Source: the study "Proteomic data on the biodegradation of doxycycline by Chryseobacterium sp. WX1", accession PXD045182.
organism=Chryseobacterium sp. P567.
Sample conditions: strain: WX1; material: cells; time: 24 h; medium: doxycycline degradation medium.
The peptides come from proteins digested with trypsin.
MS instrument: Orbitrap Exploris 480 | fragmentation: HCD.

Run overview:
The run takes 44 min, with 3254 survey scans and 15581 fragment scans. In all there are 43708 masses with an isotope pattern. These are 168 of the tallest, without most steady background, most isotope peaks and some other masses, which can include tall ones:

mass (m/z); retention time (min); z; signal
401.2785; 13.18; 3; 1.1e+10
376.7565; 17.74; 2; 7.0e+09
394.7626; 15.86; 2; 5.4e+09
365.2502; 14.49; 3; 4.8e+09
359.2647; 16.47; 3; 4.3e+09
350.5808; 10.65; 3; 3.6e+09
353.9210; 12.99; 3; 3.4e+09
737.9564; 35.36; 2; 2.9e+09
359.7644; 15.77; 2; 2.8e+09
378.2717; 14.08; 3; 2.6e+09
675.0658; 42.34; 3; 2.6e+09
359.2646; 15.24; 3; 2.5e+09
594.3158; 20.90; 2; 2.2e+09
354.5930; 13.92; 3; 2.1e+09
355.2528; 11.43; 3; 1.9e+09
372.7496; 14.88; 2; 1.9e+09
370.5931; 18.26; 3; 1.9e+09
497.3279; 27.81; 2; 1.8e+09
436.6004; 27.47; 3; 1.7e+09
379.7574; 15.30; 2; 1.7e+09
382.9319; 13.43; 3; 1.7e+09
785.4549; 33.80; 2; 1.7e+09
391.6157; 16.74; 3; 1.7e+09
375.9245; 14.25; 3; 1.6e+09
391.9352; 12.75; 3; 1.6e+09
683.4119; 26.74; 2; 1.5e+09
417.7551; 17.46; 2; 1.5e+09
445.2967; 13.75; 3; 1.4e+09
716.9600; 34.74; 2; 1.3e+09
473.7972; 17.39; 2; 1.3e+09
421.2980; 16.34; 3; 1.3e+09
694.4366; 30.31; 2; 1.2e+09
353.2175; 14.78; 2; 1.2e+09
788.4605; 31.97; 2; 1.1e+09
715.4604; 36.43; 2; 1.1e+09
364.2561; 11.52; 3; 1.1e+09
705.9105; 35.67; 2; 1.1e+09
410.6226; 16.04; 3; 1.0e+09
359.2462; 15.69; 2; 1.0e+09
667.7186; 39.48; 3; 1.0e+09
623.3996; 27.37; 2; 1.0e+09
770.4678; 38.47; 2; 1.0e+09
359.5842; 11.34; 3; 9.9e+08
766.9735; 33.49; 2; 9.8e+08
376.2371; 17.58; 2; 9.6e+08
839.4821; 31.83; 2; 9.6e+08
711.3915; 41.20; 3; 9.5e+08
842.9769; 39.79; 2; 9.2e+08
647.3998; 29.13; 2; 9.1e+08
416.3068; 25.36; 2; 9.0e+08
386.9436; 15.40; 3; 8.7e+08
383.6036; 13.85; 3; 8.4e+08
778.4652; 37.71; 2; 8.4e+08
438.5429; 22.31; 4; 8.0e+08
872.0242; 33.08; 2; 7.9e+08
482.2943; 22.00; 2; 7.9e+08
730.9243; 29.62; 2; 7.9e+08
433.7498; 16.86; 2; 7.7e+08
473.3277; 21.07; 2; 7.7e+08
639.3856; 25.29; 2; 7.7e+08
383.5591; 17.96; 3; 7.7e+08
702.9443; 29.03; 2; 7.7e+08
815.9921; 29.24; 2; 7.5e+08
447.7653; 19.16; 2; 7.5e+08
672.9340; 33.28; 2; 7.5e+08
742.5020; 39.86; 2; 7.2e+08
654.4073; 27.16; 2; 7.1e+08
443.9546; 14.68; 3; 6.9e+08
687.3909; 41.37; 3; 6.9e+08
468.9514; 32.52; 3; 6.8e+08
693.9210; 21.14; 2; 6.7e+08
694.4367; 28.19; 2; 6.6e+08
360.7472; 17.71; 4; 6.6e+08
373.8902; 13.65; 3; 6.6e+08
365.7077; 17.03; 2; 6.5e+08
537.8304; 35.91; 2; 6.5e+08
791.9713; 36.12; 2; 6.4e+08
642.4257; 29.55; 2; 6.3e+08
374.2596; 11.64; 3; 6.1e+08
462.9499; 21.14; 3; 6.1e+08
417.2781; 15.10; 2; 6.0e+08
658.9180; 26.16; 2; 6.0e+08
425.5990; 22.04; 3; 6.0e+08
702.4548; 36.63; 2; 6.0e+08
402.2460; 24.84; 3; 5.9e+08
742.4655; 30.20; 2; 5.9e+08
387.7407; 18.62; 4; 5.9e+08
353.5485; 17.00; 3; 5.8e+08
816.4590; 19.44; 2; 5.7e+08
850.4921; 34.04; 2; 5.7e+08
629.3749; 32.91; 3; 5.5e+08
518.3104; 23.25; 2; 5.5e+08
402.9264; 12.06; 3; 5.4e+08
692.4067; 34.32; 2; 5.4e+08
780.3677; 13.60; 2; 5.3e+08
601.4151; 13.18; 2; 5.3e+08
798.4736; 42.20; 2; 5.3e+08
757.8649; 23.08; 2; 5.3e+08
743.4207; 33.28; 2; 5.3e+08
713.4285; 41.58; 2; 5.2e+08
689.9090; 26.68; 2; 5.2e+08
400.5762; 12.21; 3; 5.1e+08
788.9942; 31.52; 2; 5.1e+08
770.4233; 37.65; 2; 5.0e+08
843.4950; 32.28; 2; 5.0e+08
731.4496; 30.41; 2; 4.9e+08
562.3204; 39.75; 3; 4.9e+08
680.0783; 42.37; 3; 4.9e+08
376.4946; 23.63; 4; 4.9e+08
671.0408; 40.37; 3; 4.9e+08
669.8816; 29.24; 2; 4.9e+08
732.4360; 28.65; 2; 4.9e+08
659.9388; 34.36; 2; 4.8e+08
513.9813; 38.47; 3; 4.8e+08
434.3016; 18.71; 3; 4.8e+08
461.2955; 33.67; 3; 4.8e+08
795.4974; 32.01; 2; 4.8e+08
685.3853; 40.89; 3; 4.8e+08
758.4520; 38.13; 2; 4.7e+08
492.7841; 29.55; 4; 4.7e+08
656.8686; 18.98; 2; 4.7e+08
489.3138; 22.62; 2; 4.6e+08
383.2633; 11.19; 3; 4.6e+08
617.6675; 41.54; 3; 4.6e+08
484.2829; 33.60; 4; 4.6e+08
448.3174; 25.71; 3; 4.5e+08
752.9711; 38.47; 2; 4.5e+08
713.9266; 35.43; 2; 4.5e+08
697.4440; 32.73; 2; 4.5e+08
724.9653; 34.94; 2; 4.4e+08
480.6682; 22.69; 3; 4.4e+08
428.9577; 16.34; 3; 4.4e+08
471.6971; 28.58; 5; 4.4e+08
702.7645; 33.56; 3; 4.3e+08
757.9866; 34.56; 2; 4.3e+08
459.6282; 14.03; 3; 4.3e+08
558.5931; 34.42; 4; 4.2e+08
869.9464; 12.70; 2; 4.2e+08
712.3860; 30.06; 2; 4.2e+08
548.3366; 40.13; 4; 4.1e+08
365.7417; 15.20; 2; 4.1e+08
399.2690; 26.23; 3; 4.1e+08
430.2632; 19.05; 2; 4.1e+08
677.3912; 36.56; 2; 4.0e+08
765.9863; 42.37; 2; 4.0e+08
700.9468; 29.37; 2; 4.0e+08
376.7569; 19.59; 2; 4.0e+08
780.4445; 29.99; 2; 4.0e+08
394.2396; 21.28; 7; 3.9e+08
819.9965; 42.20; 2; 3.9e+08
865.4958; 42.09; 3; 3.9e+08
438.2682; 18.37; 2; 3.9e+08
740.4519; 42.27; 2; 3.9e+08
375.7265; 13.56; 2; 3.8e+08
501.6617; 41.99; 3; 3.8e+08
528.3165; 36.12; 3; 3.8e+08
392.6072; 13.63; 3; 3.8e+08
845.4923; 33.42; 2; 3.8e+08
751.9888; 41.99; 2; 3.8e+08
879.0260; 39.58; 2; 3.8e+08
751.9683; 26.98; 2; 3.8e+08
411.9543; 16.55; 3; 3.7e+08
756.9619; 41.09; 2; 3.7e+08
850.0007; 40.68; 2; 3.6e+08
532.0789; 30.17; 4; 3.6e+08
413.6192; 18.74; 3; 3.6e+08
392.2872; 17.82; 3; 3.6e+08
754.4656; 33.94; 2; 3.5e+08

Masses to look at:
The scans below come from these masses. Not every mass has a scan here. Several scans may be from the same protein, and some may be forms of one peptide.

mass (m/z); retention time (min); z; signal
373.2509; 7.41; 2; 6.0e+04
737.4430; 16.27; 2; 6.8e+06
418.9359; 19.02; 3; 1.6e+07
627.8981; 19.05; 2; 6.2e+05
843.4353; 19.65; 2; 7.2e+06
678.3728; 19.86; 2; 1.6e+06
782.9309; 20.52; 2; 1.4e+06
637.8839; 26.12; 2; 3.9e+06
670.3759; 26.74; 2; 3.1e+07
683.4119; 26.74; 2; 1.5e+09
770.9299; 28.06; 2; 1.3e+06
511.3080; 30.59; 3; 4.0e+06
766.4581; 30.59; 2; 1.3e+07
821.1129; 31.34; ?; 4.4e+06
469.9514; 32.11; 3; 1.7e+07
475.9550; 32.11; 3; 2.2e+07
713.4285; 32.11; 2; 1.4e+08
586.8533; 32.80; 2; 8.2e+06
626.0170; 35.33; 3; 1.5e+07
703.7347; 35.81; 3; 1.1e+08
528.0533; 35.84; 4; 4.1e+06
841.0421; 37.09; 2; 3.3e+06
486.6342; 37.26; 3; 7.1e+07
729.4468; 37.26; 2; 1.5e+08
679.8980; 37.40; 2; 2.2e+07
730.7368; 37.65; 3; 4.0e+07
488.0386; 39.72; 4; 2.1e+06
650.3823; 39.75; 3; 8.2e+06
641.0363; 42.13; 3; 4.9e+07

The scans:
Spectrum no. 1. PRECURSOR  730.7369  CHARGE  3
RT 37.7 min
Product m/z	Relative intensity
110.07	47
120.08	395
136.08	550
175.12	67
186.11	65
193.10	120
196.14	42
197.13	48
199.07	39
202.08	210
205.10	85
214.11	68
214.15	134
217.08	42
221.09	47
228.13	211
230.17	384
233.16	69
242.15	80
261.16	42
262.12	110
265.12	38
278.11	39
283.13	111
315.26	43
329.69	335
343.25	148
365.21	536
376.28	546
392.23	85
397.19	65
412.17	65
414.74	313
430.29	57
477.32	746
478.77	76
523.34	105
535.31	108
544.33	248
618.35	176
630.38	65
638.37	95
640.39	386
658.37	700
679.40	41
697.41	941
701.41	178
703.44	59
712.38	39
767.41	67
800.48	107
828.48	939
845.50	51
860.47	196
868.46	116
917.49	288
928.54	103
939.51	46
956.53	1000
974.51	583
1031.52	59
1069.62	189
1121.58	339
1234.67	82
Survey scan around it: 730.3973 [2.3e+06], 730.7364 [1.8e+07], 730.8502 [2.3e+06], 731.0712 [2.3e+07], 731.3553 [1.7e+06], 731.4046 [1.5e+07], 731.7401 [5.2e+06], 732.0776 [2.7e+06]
Rank 1: [+229.1629]-ISNNAVQIFGGYGYTK[+229.1629] (0.99)
Protein: Cyclohexane-1-carbonyl-CoA dehydrogenase (AOB46_12260, A0A0N0ZWH3, Chryseobacterium indologenes)
Explained peaks: b7 = 956.53; y4 = 697.41; b6 = 828.48; y2 = 477.32; b4 = 658.37; y7 = 974.51; imm Y = 136.08; y1 = 376.28; imm F = 120.08; y3 = 640.39; tag ion = 230.17; y8 = 1121.58; y6 = 917.49; b3 = 544.33; internal-VQ = 228.13; y5 = 860.47; b8 = 1069.62; b1 = 343.25; internal-QI-28 = 214.15; internal-GY-28 = 193.10; internal-FGG = 262.12; a6 = 800.48; a7 = 928.54; internal-FG = 205.10; y9 = 1234.67; internal-QI = 242.15; internal-IF-28 = 233.16; a4 = 630.38; b2 = 430.29; internal-GY = 221.09; b7-17 = 939.51; a1 = 315.26; internal-IF = 261.16; y4-18 = 679.40; internal-GGY = 278.11; b5-17 = 712.38; internal-YT = 265.12

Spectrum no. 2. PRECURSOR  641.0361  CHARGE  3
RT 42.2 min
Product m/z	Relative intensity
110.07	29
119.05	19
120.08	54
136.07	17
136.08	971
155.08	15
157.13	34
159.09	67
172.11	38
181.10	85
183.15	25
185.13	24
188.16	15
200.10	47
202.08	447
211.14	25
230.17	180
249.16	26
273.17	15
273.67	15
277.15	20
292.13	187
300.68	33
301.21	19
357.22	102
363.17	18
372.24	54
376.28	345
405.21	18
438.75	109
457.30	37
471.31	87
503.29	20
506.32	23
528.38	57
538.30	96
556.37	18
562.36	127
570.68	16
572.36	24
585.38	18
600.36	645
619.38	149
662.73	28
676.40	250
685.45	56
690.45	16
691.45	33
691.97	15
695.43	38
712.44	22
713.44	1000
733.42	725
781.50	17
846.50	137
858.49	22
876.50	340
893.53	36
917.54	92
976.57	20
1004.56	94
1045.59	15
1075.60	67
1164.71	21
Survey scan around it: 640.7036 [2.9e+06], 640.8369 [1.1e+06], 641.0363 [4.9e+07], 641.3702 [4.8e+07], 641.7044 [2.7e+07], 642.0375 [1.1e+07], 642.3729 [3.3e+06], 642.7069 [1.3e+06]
Rank 1: [+229.1629]-AAVELYQALGGGWK[+229.1629] (0.60); else [+229.1629]-AGIELYQALGGGWK[+229.1629] (0.35)
The fragments do not clearly separate these candidates.
Protein: Efflux transporter outer membrane subunit (EU348_22150, A0A411DTT7, Chryseobacterium indologenes), if the peptide is right
Explained peaks (top candidate): b5 = 713.44; imm Y = 136.08; y5 = 733.42; b4 = 600.36; y1 = 376.28; b6 = 876.50; y4 = 676.40; internal-YQ = 292.13; tag ion = 230.17; y3 = 619.38; y6 = 846.50; y2 = 562.36; b7 = 1004.56; y7 = 917.54; b3 = 471.31; imm W = 159.09; b8 = 1075.60; a5 = 685.45; b2 = 372.24; internal-QA = 200.10; internal-QA-28 = 172.11; b5-18 = 695.43; internal-AL-28 = 157.13; internal-LY-28 = 249.16; a4 = 572.36; internal-AL = 185.13; b6-18 = 858.49; internal-LY = 277.15; a7 = 976.57; b1 = 301.21; internal-YQA = 363.17; internal-LYQ = 405.21; y2-17^2+ = 273.17; y8 = 1045.59

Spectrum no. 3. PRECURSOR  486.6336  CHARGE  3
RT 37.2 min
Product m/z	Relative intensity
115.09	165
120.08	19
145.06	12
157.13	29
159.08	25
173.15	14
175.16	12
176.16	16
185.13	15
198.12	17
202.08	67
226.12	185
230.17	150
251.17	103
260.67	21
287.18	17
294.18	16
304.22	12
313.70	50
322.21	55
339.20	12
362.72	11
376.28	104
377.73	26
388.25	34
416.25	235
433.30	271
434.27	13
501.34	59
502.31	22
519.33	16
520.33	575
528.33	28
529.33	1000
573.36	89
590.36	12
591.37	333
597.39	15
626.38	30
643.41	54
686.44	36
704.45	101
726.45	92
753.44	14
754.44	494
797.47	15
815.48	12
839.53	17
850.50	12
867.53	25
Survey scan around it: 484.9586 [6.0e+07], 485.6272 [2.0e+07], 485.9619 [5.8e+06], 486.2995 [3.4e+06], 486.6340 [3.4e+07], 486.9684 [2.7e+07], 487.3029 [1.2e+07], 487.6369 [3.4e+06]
Rank 1: [+229.1629]-WLPQLASGK[+229.1629] (0.99)
Protein: Cyclohexane-1-carbonyl-CoA dehydrogenase (AOB46_12260, A0A0N0ZWH3, Chryseobacterium indologenes)
Explained peaks: b2 = 529.33; y3 = 520.33; b4 = 754.44; y4 = 591.37; y2 = 433.30; b1 = 416.25; internal-PQ = 226.12; tag ion = 230.17; y1 = 376.28; y5 = 704.45; a4 = 726.45; y4-18 = 573.36; a2 = 501.34; y5-18 = 686.44; a1 = 388.25; b3 = 626.38; internal-LA-28 = 157.13; b5 = 867.53; internal-AS = 159.08; y3-18 = 502.31; y3^2+ = 260.67; internal-PQ-28 = 198.12; a5 = 839.53; y4-18^2+ = 287.18; internal-LA = 185.13; internal-SG = 145.06; y6-17 = 815.48; b5-17 = 850.50; internal-LPQ = 339.20

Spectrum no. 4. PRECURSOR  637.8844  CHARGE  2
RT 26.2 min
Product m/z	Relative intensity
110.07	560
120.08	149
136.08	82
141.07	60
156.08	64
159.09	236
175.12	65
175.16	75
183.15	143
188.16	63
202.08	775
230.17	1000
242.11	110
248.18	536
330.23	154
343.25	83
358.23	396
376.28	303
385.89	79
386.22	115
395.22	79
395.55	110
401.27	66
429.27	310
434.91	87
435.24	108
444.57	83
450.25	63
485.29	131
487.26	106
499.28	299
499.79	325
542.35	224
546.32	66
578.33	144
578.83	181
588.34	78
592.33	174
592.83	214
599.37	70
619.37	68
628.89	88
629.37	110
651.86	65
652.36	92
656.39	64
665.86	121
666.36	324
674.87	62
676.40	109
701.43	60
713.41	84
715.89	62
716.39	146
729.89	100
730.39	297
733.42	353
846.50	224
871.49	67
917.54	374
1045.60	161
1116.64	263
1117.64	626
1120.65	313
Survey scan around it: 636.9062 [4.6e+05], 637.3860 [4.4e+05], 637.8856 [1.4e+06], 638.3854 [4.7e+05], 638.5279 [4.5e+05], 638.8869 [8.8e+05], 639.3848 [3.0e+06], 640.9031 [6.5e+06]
Rank 1: [+229.1629]-QALGGGWK[+229.1629] (0.99)
Protein: Efflux transporter outer membrane subunit (EU348_22150, A0A411DTT7, Chryseobacterium indologenes)
Explained peaks: tag ion = 230.17; b1 = 358.23; y7 = 917.54; y5 = 733.42; b2 = 429.27; y1 = 376.28; imm W = 159.09; b3 = 542.35; y6 = 846.50; a1 = 330.23; y5-17 = 716.39; prec-17^2+ = 629.37; y4 = 676.40; b6 = 713.41; b4 = 599.37; y3 = 619.37; a2 = 401.27; b5 = 656.39

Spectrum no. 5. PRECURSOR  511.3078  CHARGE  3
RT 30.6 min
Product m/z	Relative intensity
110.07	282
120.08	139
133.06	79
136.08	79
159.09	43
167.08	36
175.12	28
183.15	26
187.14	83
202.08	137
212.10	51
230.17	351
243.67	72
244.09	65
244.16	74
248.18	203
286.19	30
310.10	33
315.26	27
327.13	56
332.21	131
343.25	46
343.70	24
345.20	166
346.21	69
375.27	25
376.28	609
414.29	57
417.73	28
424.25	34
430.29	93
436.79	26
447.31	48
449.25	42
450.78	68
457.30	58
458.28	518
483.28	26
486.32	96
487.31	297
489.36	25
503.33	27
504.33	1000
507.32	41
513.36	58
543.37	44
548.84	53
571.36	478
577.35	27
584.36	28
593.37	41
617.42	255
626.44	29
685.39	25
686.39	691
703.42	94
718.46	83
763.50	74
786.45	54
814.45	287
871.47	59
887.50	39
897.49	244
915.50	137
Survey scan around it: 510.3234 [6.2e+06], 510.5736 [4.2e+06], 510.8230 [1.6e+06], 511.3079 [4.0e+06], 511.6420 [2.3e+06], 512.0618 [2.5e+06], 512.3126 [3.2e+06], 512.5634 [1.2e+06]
Rank 1: [+229.1629]-DLIDQTIQK[+229.1629] (0.99)
Protein: Tetratricopeptide repeat protein (EU348_19200, A0A411DS80, Chryseobacterium indologenes)
Explained peaks: y2 = 504.33; b4 = 686.39; y1 = 376.28; b2 = 458.28; b3 = 571.36; tag ion = 230.17; y2-17 = 487.31; b5 = 814.45; y3 = 617.42; b6-18 = 897.49; b1 = 345.20; b6 = 915.50; y2-18 = 486.32; a2 = 430.29; y4 = 718.46; y2-17^2+ = 244.16; internal-DQ = 244.09; a5 = 786.45; a3 = 543.37; a6 = 887.50

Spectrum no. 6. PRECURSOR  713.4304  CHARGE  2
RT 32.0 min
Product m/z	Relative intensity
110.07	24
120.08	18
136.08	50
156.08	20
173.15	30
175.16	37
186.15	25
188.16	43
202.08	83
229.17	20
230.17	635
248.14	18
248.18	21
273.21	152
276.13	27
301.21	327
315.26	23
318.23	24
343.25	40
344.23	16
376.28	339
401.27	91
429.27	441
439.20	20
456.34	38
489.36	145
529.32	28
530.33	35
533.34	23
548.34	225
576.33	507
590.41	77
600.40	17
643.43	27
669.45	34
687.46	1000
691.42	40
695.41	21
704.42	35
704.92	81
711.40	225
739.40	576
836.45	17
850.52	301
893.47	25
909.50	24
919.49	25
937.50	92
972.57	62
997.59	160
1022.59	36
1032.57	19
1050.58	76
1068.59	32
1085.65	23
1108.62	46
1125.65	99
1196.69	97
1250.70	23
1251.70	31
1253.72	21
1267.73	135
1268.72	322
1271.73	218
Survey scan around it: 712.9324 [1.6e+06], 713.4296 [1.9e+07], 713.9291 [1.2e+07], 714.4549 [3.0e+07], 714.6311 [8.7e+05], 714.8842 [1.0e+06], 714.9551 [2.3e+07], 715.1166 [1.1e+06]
Rank 1: [+229.1629]-AQFYPTLK[+229.1629] (0.99)
Protein: Efflux transporter outer membrane subunit (EU348_22150, A0A411DTT7, Chryseobacterium indologenes)
Explained peaks: y4 = 687.46; tag ion = 230.17; b4 = 739.40; b3 = 576.33; b2 = 429.27; y1 = 376.28; b1 = 301.21; y5 = 850.52; a4 = 711.40; a3 = 548.34; y6 = 997.59; a1 = 273.21; y2 = 489.36; y7 = 1125.65; b6 = 937.50; a2 = 401.27; prec-17^2+ = 704.92; y3 = 590.41; b7 = 1050.58; imm Y = 136.08; y7-17 = 1108.62; a7 = 1022.59; prec-18^2+ = 704.42; y4-18 = 669.45; internal-QF = 276.13; b6-18 = 919.49; a6 = 909.50; internal-QFY = 439.20; b7-18 = 1032.57; internal-QF-28 = 248.14; imm F = 120.08; b5 = 836.45; y4^2+ = 344.23

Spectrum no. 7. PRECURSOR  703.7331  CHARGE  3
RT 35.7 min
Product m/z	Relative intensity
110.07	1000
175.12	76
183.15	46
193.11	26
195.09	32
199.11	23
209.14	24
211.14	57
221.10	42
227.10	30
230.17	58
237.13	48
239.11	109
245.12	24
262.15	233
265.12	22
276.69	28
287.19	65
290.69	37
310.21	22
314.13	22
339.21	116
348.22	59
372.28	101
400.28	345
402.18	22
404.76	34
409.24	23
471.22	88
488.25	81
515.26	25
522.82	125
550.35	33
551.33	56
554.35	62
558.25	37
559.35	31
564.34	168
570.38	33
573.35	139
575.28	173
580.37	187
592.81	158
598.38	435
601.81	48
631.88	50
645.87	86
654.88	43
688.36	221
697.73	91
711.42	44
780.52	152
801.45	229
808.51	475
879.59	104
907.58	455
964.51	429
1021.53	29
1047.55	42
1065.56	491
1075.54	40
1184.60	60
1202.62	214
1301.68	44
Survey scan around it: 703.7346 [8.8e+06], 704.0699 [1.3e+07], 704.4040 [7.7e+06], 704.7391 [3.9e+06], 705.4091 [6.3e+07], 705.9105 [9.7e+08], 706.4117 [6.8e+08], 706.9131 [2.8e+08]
Rank 1: [+229.1629]-GIPTPLVHTYLISPESR (0.99)
Protein: DUF853 family protein (EG352_14145, A0AAD0YUZ5, Chryseobacterium indologenes)
Explained peaks: imm H = 110.07; y9 = 1065.56; b6 = 808.51; b7 = 907.58; b4 = 598.38; y8 = 964.51; b2 = 400.28; y2 = 262.15; y7 = 801.45; y6 = 688.36; y10 = 1202.62; b4-18 = 580.37; y5 = 575.28; b9-18^2+ = 564.34; y10-18^2+ = 592.81; a6 = 780.52; b9^2+ = 573.35; b8^2+ = 522.82; internal-HT = 239.11; a7 = 879.59; a2 = 372.28; prec-18^3+ = 697.73; y4-17 = 471.22; b10-18^2+ = 645.87; y4 = 488.25; y1 = 175.12; b1 = 287.19; y10-18 = 1184.60; tag ion = 230.17; internal-IP = 211.14; y10^2+ = 601.81; internal-VH = 237.13; internal-IP-28 = 183.15; y11 = 1301.68; b11^2+ = 711.42; b10^2+ = 654.88; y9-18 = 1047.55; internal-HT-18 = 221.10; y5-17 = 558.25; a4 = 570.38; internal-PE = 227.10; internal-HTYL = 515.26; internal-VH-28 = 209.14; y2-17 = 245.12; internal-IPTP = 409.24; internal-PT = 199.11; internal-TY = 265.12; internal-HTY = 402.18; internal-PLV = 310.21; internal-SPE = 314.13

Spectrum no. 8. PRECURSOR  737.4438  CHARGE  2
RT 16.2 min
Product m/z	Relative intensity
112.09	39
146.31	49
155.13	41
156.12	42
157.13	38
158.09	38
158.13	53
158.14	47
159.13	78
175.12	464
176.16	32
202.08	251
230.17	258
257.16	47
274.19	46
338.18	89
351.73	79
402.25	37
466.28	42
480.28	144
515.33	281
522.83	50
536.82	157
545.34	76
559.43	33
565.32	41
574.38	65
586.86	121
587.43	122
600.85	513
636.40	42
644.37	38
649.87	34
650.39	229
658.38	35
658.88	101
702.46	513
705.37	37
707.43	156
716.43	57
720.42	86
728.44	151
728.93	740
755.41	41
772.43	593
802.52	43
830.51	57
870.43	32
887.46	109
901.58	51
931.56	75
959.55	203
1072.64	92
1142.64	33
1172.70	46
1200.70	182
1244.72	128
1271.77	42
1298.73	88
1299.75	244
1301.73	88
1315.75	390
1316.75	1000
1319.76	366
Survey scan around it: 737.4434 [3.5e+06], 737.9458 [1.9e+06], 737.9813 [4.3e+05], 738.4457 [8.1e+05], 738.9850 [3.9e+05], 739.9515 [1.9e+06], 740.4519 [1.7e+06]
Rank 1: [+229.1629]-K[+229.1629]DQELQVR (0.99)
Protein: DUF3857 domain-containing protein (EG352_05795, A0AAD0YUU5, Chryseobacterium indologenes)
Explained peaks: prec-17^2+ = 728.93; y6 = 772.43; b6^2+ = 600.85; b2 = 702.46; y1 = 175.12; y4 = 515.33; tag ion = 230.17; b7^2+ = 650.39; b4 = 959.55; b6 = 1200.70; b5^2+ = 536.82; prec-18^2+ = 728.44; b4^2+ = 480.28; b1 = 587.43; y7 = 887.46; b5 = 1072.64; a4 = 931.56; b3 = 830.51; y2-17 = 257.16; a6 = 1172.70; y2 = 274.19; a3 = 802.52; y6-17 = 755.41; imm R-17 = 112.09; y5 = 644.37; y1-17 = 158.09; y3 = 402.25; a1 = 559.43; y7-17 = 870.43

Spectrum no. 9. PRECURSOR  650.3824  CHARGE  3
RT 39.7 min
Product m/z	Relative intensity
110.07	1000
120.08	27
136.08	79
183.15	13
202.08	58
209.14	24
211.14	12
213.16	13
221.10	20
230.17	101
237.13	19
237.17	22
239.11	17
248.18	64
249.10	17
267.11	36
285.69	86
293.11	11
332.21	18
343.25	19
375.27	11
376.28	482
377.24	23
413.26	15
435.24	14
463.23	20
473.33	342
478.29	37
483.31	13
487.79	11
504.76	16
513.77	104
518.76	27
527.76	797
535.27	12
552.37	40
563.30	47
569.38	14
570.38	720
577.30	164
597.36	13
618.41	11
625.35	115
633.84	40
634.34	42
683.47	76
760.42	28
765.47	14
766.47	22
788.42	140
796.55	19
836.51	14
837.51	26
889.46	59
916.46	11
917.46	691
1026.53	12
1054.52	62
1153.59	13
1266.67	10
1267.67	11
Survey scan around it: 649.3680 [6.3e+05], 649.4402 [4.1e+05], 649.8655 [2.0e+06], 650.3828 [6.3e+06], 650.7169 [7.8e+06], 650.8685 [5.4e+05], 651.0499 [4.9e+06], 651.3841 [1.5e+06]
Rank 1: [+229.1629]-YTFFEHVIIPPK[+229.1629] (0.99)
Protein: DUF4292 domain-containing protein (AOB46_17150, A0A0N1KT80, Chryseobacterium indologenes)
Explained peaks: imm H = 110.07; b6^2+ = 527.76; y3 = 570.38; b5 = 917.46; y1 = 376.28; y2 = 473.33; b7^2+ = 577.30; b4 = 788.42; tag ion = 230.17; y3^2+ = 285.69; imm Y = 136.08; y4 = 683.47; b6 = 1054.52; a5 = 889.46; b8^2+ M+1 = 634.34; y3-18 = 552.37; b8^2+ = 633.84; internal-EH = 267.11; a4 = 760.42; b6-18^2+ = 518.76; imm F = 120.08; internal-HV-28 = 209.14; y2^2+ = 237.17; internal-HV = 237.13; y5 = 796.55; internal-EH-28 = 239.11; internal-EH-18 = 249.10; b7 = 1153.59; internal-IP-28 = 183.15; internal-VI = 213.16; internal-IP = 211.14; a6 = 1026.53; b8 M+1 = 1267.67; b8 = 1266.67

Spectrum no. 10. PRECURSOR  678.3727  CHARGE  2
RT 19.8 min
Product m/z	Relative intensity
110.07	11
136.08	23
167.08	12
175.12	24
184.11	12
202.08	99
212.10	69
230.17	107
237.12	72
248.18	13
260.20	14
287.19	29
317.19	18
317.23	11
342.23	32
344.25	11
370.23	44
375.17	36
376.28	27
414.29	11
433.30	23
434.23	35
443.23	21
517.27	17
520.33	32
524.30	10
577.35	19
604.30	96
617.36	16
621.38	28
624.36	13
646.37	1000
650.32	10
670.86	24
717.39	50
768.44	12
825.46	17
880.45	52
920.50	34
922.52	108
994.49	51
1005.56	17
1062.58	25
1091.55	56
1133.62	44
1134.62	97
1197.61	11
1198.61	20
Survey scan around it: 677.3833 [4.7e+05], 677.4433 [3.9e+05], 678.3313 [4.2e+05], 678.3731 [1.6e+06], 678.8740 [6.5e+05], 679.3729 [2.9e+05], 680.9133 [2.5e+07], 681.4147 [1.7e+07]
Rank 1: [+229.1629]-GM[+15.9949]PGFTSGK[+229.1629] (0.90)
Protein: Cyclohexane-1-carbonyl-CoA dehydrogenase (AOB46_12260, A0A0N0ZWH3, Chryseobacterium indologenes)
Explained peaks: prec-64^2+ = 646.37; y7 = 922.52; tag ion = 230.17; b2-64 = 370.23; b2 = 434.23; y3 = 520.33; b1 = 287.19; y4 = 621.38; y1 = 376.28; y2 = 433.30; y8-64 = 1005.56; y6 = 825.46; y5 = 768.44; b4-64 = 524.30

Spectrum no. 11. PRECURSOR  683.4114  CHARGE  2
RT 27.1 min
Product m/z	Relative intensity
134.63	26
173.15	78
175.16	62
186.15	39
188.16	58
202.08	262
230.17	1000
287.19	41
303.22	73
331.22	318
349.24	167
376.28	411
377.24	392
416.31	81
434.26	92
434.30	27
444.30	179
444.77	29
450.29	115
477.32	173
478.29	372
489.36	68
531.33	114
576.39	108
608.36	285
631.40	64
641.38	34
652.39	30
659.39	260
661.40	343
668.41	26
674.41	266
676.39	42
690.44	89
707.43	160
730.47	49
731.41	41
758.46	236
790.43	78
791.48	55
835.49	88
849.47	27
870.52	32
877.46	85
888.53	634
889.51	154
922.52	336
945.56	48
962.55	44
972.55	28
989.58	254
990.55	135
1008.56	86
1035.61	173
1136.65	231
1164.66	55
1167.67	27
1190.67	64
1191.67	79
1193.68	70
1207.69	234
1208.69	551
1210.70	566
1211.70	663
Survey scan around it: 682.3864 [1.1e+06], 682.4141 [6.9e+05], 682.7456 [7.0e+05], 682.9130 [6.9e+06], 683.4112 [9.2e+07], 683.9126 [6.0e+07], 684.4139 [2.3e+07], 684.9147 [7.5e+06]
Rank 1: [+229.1629]-FTPTNSLK[+229.1629] (0.98)
Protein: Endonuclease (CRDW_28360, A0ABM8K8U3, Chryseobacterium gambrini)
Explained peaks: tag ion = 230.17; y6 = 888.53; y1 = 376.28; b1 = 377.24; b2 = 478.29; prec-18^2+ = 674.41; y7 = 989.58; a1 = 349.24; b7 = 990.55; a2 = 450.29; y3 = 576.39; y4 = 690.44; b6 = 877.46; b5 = 790.43; y2 = 489.36; y5 = 791.48; a7 = 962.55; b4 = 676.39; y6-18 = 870.52; y6^2+ = 444.77; a6 = 849.47

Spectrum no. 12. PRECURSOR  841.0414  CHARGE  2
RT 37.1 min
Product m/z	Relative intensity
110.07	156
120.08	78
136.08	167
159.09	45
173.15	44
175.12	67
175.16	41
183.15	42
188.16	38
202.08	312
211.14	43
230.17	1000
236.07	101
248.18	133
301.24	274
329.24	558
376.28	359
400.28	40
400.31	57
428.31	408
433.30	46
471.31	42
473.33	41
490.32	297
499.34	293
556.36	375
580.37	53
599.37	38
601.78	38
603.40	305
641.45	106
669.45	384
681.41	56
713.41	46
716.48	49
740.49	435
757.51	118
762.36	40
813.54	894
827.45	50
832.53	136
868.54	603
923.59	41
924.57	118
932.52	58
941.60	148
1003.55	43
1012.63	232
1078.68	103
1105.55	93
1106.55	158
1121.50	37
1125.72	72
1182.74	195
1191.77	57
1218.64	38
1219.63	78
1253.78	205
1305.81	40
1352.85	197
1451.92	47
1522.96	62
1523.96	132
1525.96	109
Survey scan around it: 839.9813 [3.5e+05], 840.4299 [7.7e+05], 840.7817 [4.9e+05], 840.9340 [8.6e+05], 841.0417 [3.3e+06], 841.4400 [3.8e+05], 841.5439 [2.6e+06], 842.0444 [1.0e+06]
Rank 1: [+229.1629]-VVAGLAQPILNK[+229.1629] (0.80); else [+229.1629]-VVAGLAQPLLNK[+229.1629] (0.15)
These differ only by I and L, which have the same mass.
Protein: Efflux transporter outer membrane subunit (EU348_22150, A0A411DTT7, Chryseobacterium indologenes)
Explained peaks (top candidate): tag ion = 230.17; y5 = 813.54; b7 = 868.54; b1 = 329.24; b6 = 740.49; b2 = 428.31; b5 = 669.45; b4 = 556.36; y1 = 376.28; y3 = 603.40; y2 = 490.32; b3 = 499.34; a1 = 301.24; y7 = 1012.63; y10 = 1253.78; y11 = 1352.85; y9 = 1182.74; y6 = 941.60; prec-17^2+ = 832.53; y6-17 = 924.57; a5 = 641.45; b9 = 1078.68; y8 = 1125.72; a2 = 400.31; b10 = 1191.77; y4 = 716.48; internal-PI = 211.14; internal-PI-28 = 183.15; b11 = 1305.81

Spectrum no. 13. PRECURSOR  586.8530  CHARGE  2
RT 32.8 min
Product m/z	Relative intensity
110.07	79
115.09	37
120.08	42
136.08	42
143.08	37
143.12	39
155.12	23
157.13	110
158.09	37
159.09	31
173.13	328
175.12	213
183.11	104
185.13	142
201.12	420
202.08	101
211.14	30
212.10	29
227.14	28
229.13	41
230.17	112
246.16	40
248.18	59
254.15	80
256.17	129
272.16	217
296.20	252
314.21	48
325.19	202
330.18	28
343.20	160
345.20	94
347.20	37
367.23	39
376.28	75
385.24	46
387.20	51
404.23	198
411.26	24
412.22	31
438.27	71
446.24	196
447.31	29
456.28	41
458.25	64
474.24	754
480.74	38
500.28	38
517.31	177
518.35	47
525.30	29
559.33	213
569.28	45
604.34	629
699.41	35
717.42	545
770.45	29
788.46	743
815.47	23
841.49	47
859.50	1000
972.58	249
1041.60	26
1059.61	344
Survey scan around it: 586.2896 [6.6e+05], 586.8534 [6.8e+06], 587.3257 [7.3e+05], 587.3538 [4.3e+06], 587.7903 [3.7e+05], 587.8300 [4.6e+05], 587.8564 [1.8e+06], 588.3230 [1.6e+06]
Rank 1: ISIAALSLGTAR (0.99)
Protein: Cyclohexane-1-carbonyl-CoA dehydrogenase (AOB46_12260, A0A0N0ZWH3, Chryseobacterium indologenes)
Explained peaks: y9 = 859.50; y8 = 788.46; y6 = 604.34; y7 = 717.42; b2 = 201.12; y11 = 1059.61; a2 = 173.13; b3-18 = 296.20; y10 = 972.58; internal-SIA = 272.16; y1 = 175.12; y4 = 404.23; y5 = 517.31; internal-SIAA = 343.20; internal-IA = 185.13; internal-IAA = 256.17; internal-IA-28 = 157.13; b2-18 = 183.11; internal-SIA-18 = 254.15; b5-18 = 438.27; y4-17 = 387.20; b3 = 314.21; y9-18 = 841.49; b4 = 385.24; b5 = 456.28; y2-17 = 229.13; y2 = 246.16; b4-18 = 367.23; y5-17 = 500.28; y1-17 = 158.09; internal-AA = 143.08; internal-AA-28 = 115.09; y3 = 347.20; y7-18 = 699.41; y8-18 = 770.45; y3-17 = 330.18; y11-18 = 1041.60

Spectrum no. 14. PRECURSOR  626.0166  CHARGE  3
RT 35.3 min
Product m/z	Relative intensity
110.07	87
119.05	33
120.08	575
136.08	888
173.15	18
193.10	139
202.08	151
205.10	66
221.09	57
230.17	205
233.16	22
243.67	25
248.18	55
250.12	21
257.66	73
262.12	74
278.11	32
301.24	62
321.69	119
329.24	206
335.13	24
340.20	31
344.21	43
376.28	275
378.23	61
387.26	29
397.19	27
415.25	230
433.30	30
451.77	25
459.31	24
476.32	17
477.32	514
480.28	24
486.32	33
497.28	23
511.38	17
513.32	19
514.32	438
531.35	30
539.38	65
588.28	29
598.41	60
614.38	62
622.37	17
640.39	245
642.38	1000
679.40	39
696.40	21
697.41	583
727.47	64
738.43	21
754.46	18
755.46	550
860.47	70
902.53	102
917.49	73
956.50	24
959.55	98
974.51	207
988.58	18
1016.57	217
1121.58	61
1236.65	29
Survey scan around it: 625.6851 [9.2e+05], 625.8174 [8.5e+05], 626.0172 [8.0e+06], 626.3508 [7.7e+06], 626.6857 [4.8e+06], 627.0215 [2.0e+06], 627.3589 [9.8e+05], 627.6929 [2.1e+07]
Compared with scan 1, this peptide measures about 314.16 Da lighter. The peaks in common include that scan's y1, y2, y3, y4, y5, y6, y7 and y8. Moved by the same mass: that scan's b4 to 344.21 (b1 here), b6 to 514.32 (b3 here), b7 to 642.38 (b4 here), b8 to 755.46 (b5 here).
Rank 1: [+229.1629]-NAVQIFGGYGYTK[+229.1629] (0.99)
Protein: Cyclohexane-1-carbonyl-CoA dehydrogenase (AOB46_12260, A0A0N0ZWH3, Chryseobacterium indologenes)
Explained peaks: b4 = 642.38; imm Y = 136.08; y4 = 697.41; imm F = 120.08; b5 = 755.46; y2 = 477.32; b3 = 514.32; y1 = 376.28; y3 = 640.39; b2 = 415.25; b8 = 1016.57; y7 = 974.51; tag ion = 230.17; internal-GY-28 = 193.10; b6 = 902.53; b7 = 959.55; internal-FGG = 262.12; y6 = 917.49; y5 = 860.47; internal-FG = 205.10; a5 = 727.47; a4 = 614.38; y8 = 1121.58; internal-GY = 221.09; b1 = 344.21; y4-18 = 679.40; a3 = 486.32; internal-GGY = 278.11; y4-18^2+ = 340.20; b10 = 1236.65; a2 = 387.26; y7-18 = 956.50; y2-18 = 459.31; internal-GGYG = 335.13; b5-17 = 738.43; a8 = 988.58; y3-18 = 622.37

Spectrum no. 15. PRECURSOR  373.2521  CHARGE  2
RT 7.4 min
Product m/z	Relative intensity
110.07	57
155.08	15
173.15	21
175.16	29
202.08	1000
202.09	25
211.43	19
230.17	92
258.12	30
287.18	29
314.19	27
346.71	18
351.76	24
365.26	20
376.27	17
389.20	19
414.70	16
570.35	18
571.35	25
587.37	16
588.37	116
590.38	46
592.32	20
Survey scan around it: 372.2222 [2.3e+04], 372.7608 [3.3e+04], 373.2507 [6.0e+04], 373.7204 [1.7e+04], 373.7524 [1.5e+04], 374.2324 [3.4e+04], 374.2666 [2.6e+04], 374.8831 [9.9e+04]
Rank 1: not identified

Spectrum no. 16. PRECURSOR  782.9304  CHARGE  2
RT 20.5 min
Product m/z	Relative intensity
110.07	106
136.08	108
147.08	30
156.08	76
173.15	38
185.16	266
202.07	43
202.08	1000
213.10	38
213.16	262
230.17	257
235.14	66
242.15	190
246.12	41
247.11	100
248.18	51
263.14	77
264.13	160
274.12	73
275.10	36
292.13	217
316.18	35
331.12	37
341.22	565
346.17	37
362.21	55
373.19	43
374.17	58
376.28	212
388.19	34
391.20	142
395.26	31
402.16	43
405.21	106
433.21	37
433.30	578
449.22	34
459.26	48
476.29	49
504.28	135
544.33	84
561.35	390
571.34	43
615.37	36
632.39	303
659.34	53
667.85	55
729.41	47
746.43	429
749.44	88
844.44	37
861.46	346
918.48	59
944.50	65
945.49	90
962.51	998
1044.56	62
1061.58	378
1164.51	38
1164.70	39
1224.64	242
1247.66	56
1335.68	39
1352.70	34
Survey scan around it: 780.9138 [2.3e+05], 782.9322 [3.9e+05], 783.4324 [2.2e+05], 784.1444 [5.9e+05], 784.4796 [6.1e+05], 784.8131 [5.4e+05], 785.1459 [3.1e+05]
Rank 1: VLQYVTDNAQGK[+229.1629] (0.99)
Protein: DUF853 family protein (EG352_14145, A0AAD0YUZ5, Chryseobacterium indologenes)
Explained peaks: y7 = 962.51; y2 = 433.30; b3 = 341.22; y5 = 746.43; y3 = 561.35; y8 = 1061.58; y6 = 861.46; y4 = 632.39; a2 = 185.16; b2 = 213.16; tag ion = 230.17; y9 = 1224.64; internal-QY = 292.13; y1 = 376.28; internal-LQ = 242.15; internal-QY-28 = 264.13; internal-QYV = 391.20; b4 = 504.28; imm Y = 136.08; internal-LQY = 405.21; y7-17 = 945.49; y3-17 = 544.33; internal-YV = 263.14; internal-YV-28 = 235.14; y7-18 = 944.50; y8-17 = 1044.56; y10-18^2+ = 667.85; a4 = 476.29; y5-17 = 729.41; internal-TDNA = 402.16; y10-17 = 1335.68; internal-TDN = 331.12; y6-17 = 844.44; y4-17 = 615.37; y10 = 1352.70

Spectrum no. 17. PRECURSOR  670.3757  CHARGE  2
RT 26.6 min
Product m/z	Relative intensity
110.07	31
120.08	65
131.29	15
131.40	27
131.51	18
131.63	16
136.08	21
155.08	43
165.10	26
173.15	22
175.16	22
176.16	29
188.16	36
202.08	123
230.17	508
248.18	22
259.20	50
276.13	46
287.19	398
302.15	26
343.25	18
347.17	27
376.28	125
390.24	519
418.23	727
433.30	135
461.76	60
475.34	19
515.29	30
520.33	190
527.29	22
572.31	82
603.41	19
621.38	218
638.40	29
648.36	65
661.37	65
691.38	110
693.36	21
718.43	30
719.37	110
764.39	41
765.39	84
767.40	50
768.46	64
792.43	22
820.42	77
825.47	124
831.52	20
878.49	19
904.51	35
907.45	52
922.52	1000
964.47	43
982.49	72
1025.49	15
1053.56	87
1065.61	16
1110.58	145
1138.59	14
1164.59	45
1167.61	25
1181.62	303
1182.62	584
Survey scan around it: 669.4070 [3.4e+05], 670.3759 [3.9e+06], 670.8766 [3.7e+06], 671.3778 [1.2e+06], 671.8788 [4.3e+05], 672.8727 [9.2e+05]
Relative to scan 10, this peptide measures about 15.99 Da lighter. The peaks in common include that scan's b1, y1, y2, y3, y4, y6 and y7. Moved by the same mass: that scan's b2 to 418.23.
Rank 1: [+229.1629]-GMPGFTSGK[+229.1629] (0.99)
Protein: Cyclohexane-1-carbonyl-CoA dehydrogenase (AOB46_12260, A0A0N0ZWH3, Chryseobacterium indologenes)
Explained peaks: y7 = 922.52; b2 = 418.23; a2 = 390.24; tag ion = 230.17; b1 = 287.19; y4 = 621.38; y3 = 520.33; y2 = 433.30; y1 = 376.28; y6 = 825.47; a5 = 691.38; b5 = 719.37; y8 = 1053.56; b4 = 572.31; b6 = 820.42; imm F = 120.08; prec-18^2+ = 661.37; y7^2+ = 461.76; b7 = 907.45; a1 = 259.20; b8 = 964.47; internal-PG = 155.08; y7-18 = 904.51; b3 = 515.29; internal-PGF = 302.15; y8^2+ = 527.29; a6 = 792.43

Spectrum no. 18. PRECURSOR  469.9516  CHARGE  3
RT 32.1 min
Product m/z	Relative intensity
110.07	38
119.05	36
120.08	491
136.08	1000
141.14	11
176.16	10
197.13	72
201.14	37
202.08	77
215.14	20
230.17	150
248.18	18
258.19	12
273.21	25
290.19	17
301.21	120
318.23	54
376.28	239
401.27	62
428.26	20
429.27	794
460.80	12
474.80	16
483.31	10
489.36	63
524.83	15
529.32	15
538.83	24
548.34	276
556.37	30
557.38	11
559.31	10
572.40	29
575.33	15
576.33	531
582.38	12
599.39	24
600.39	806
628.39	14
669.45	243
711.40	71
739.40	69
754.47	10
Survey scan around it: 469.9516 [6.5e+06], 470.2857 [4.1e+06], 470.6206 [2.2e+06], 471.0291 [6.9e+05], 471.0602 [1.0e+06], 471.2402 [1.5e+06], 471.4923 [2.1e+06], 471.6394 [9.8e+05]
Against scan 6, this peptide measures about 18.01 Da lighter. Recurring here: that scan's b1, b2, b3, b4, y1 and y2. Moved by the same mass: scan 6's y3 to 572.40, y4 to 669.45.
Rank 1: [+229.1629]-AQFYPT[-18.0106]LK[+229.1629] (0.90)
Protein: Efflux transporter outer membrane subunit (EU348_22150, A0A411DTT7, Chryseobacterium indologenes)
Explained peaks: imm Y = 136.08; b2 = 429.27; b3 = 576.33; imm F = 120.08; a3 = 548.34; y4 = 669.45; y1 = 376.28; tag ion = 230.17; b1 = 301.21; internal-T[-18.0106]L = 197.13; a4 = 711.40; b4 = 739.40; y2 = 489.36; a2 = 401.27; y3 = 572.40; a1 = 273.21; b3-17 = 559.31

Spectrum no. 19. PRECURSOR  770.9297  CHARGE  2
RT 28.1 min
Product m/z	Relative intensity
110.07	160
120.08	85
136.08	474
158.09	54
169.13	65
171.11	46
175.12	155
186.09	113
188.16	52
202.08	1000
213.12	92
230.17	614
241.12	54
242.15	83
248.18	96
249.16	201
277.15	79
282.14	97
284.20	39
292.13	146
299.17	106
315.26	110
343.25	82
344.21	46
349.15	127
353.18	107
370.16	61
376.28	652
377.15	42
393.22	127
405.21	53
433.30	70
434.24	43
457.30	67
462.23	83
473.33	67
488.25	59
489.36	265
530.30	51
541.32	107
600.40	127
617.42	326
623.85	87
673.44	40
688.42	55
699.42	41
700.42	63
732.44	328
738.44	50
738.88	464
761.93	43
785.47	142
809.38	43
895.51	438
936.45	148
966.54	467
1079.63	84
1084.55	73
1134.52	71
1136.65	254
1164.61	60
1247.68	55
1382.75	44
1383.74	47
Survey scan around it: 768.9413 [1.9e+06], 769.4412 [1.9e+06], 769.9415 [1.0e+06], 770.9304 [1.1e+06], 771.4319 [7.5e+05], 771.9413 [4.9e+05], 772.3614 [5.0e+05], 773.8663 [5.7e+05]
Rank 1: IYQGLAYDQIK[+229.1629] (0.99)
Protein: Tetratricopeptide repeat protein (EU348_19200, A0A411DS80, Chryseobacterium indologenes)
Explained peaks: y1 = 376.28; tag ion = 230.17; imm Y = 136.08; y6 = 966.54; y5 = 895.51; y4 = 732.44; y3 = 617.42; y2 = 489.36; y8 = 1136.65; a2 = 249.16; internal-YQ = 292.13; internal-YQG = 349.15; y3-17 = 600.40; internal-QG = 186.09; internal-QGL = 299.17; y9-18^2+ = 623.85; y7 = 1079.63; internal-QI = 242.15; b4 = 462.23; b2 = 277.15; y9-17 = 1247.68; internal-QG-28 = 158.09; b3 = 405.21; internal-GL = 171.11; prec-18^2+ = 761.93; a4 = 434.24

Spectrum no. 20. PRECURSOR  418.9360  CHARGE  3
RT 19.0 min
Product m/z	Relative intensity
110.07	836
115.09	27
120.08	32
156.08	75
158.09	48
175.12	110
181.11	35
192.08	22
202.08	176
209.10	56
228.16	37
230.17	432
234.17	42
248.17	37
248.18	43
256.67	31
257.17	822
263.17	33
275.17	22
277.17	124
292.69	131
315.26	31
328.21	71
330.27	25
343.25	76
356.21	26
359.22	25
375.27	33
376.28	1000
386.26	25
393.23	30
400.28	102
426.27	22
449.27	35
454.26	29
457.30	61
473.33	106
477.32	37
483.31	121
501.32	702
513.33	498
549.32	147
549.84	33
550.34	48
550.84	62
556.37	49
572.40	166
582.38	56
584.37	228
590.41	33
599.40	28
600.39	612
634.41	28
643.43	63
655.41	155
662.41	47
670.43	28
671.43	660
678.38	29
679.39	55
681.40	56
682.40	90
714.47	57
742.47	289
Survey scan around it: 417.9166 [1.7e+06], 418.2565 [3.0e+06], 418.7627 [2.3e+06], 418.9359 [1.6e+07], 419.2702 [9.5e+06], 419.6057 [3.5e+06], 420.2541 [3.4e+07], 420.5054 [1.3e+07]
Rank 1: [+229.1629]-LGTVAAHK[+229.1629] (0.99)
Protein: Efflux transporter outer membrane subunit (EU348_22150, A0A411DTT7, Chryseobacterium indologenes)
Explained peaks: y1 = 376.28; imm H = 110.07; y2^2+ = 257.17; b3 = 501.32; b5 = 671.43; b4 = 600.39; y2 = 513.33; tag ion = 230.17; b6 = 742.47; y3 = 584.37; a4 = 572.40; y4 = 655.41; y3^2+ = 292.69; b3-18 = 483.31; a3 = 473.33; b2 = 400.28; b1 = 343.25; y4^2+ = 328.21; a5 = 643.43; a6 = 714.47; b4-18 = 582.38; internal-AH = 209.10; internal-AH-28 = 181.11; a1 = 315.26

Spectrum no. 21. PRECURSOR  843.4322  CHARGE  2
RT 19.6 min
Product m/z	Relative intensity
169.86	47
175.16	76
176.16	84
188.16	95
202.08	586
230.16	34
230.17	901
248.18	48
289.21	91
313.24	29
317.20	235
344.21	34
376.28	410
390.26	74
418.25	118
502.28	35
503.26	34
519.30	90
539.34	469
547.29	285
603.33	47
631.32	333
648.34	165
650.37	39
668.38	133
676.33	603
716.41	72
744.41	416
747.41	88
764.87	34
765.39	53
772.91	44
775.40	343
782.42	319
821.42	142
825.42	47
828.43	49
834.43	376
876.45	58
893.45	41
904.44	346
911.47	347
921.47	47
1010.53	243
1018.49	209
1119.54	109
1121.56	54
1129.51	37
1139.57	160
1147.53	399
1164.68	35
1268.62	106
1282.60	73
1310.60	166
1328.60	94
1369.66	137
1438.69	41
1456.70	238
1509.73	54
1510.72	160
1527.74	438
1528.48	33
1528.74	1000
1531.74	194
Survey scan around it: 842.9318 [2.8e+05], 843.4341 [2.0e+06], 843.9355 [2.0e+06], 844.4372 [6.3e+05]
Rank 1: [+229.1629]-STEEVENEYK[+229.1629] (0.99)
Protein: Tetratricopeptide repeat protein (EU348_19200, A0A411DS80, Chryseobacterium indologenes)
Explained peaks: tag ion = 230.17; b4 = 676.33; y2 = 539.34; y1 = 376.28; b8 = 1147.53; prec-18^2+ = 834.43; y5 = 911.47; b6 = 904.44; b5 = 775.40; y4 = 782.42; b3 = 547.29; y6 = 1010.53; b1 = 317.20; b7 = 1018.49; b9 = 1310.60; a4 = 648.34; y7 = 1139.57; y9 = 1369.66; y3 = 668.38; b2 = 418.25; a8 = 1119.54; y8 = 1268.62; a1 = 289.21; a3 = 519.30; a5 = 747.41; a2 = 390.26; a9 = 1282.60; a6 = 876.45; y7-18 = 1121.56; y4-17 = 765.39; y5-18 = 893.45; y3-18 = 650.37; b8-18 = 1129.51

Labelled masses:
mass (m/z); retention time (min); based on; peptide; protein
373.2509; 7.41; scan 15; not assigned; -
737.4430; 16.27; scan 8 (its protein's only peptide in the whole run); [+229.1629]-K[+229.1629]DQELQVR; DUF3857 domain-containing protein (A0AAD0YUU5) (rests on one peptide)
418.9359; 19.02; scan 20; [+229.1629]-LGTVAAHK[+229.1629]; Efflux transporter outer membrane subunit (A0A411DTT7)
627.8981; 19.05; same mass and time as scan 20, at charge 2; [+229.1629]-LGTVAAHK[+229.1629]; Efflux transporter outer membrane subunit (A0A411DTT7)
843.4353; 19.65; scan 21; [+229.1629]-STEEVENEYK[+229.1629]; Tetratricopeptide repeat protein (A0A411DS80)
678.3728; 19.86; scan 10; [+229.1629]-GM[+15.9949]PGFTSGK[+229.1629]; Cyclohexane-1-carbonyl-CoA dehydrogenase (A0A0N0ZWH3)
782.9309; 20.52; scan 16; VLQYVTDNAQGK[+229.1629]; DUF853 family protein (A0AAD0YUZ5)
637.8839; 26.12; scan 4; [+229.1629]-QALGGGWK[+229.1629]; Efflux transporter outer membrane subunit (A0A411DTT7)
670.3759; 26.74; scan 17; [+229.1629]-GMPGFTSGK[+229.1629]; Cyclohexane-1-carbonyl-CoA dehydrogenase (A0A0N0ZWH3)
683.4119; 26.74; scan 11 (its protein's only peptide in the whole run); [+229.1629]-FTPTNSLK[+229.1629]; Endonuclease (A0ABM8K8U3) (rests on one peptide)
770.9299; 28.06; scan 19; IYQGLAYDQIK[+229.1629]; Tetratricopeptide repeat protein (A0A411DS80)
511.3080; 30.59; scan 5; [+229.1629]-DLIDQTIQK[+229.1629]; Tetratricopeptide repeat protein (A0A411DS80)
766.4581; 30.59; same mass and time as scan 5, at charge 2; [+229.1629]-DLIDQTIQK[+229.1629]; Tetratricopeptide repeat protein (A0A411DS80)
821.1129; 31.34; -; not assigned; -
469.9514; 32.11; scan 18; [+229.1629]-AQFYPT[-18.0106]LK[+229.1629]; Efflux transporter outer membrane subunit (A0A411DTT7)
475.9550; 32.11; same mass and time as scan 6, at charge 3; [+229.1629]-AQFYPTLK[+229.1629]; Efflux transporter outer membrane subunit (A0A411DTT7)
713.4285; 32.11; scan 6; [+229.1629]-AQFYPTLK[+229.1629]; Efflux transporter outer membrane subunit (A0A411DTT7)
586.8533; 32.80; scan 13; ISIAALSLGTAR; Cyclohexane-1-carbonyl-CoA dehydrogenase (A0A0N0ZWH3)
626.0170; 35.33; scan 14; [+229.1629]-NAVQIFGGYGYTK[+229.1629]; Cyclohexane-1-carbonyl-CoA dehydrogenase (A0A0N0ZWH3)
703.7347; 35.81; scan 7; [+229.1629]-GIPTPLVHTYLISPESR; DUF853 family protein (A0AAD0YUZ5)
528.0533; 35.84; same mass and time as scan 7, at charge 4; [+229.1629]-GIPTPLVHTYLISPESR; DUF853 family protein (A0AAD0YUZ5)
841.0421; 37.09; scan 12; [+229.1629]-VVAGLAQPILNK[+229.1629] (I or L uncertain); Efflux transporter outer membrane subunit (A0A411DTT7)
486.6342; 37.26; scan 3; [+229.1629]-WLPQLASGK[+229.1629]; Cyclohexane-1-carbonyl-CoA dehydrogenase (A0A0N0ZWH3)
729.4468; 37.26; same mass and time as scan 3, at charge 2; [+229.1629]-WLPQLASGK[+229.1629]; Cyclohexane-1-carbonyl-CoA dehydrogenase (A0A0N0ZWH3)
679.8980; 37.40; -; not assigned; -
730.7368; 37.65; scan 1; [+229.1629]-ISNNAVQIFGGYGYTK[+229.1629]; Cyclohexane-1-carbonyl-CoA dehydrogenase (A0A0N0ZWH3)
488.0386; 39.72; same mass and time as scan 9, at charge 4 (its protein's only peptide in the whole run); [+229.1629]-YTFFEHVIIPPK[+229.1629]; DUF4292 domain-containing protein (A0A0N1KT80) (rests on one peptide)
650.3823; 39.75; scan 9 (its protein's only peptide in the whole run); [+229.1629]-YTFFEHVIIPPK[+229.1629]; DUF4292 domain-containing protein (A0A0N1KT80) (rests on one peptide)
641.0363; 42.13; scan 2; [+229.1629]-AAVELYQALGGGWK[+229.1629] (uncertain); Efflux transporter outer membrane subunit (A0A411DTT7), if the peptide is right

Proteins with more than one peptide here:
- Scans 1, 3, 10, 13, 14 and 17: 5 peptides of Cyclohexane-1-carbonyl-CoA dehydrogenase (AOB46_12260, A0A0N0ZWH3, Chryseobacterium indologenes). These scans cover residues 110-118, 189-197, 244-255 and 330-345 of its 379 residues.
- Scans 4, 6, 12, 18 and 20: 4 peptides of Efflux transporter outer membrane subunit (EU348_22150, A0A411DTT7, Chryseobacterium indologenes). These scans cover residues 165-172, 314-321, 346-357 and 464-471 of its 471 residues. Scan 2 may belong here too.
- Scans 5, 19 and 21: 3 peptides of Tetratricopeptide repeat protein (EU348_19200, A0A411DS80, Chryseobacterium indologenes). These scans cover residues 205-215, 686-695 and 711-719 of its 850 residues.
- Scans 7 and 16: 2 peptides of DUF853 family protein (EG352_14145, A0AAD0YUZ5, Chryseobacterium indologenes). These scans cover residues 180-191 and 395-411 of its 508 residues.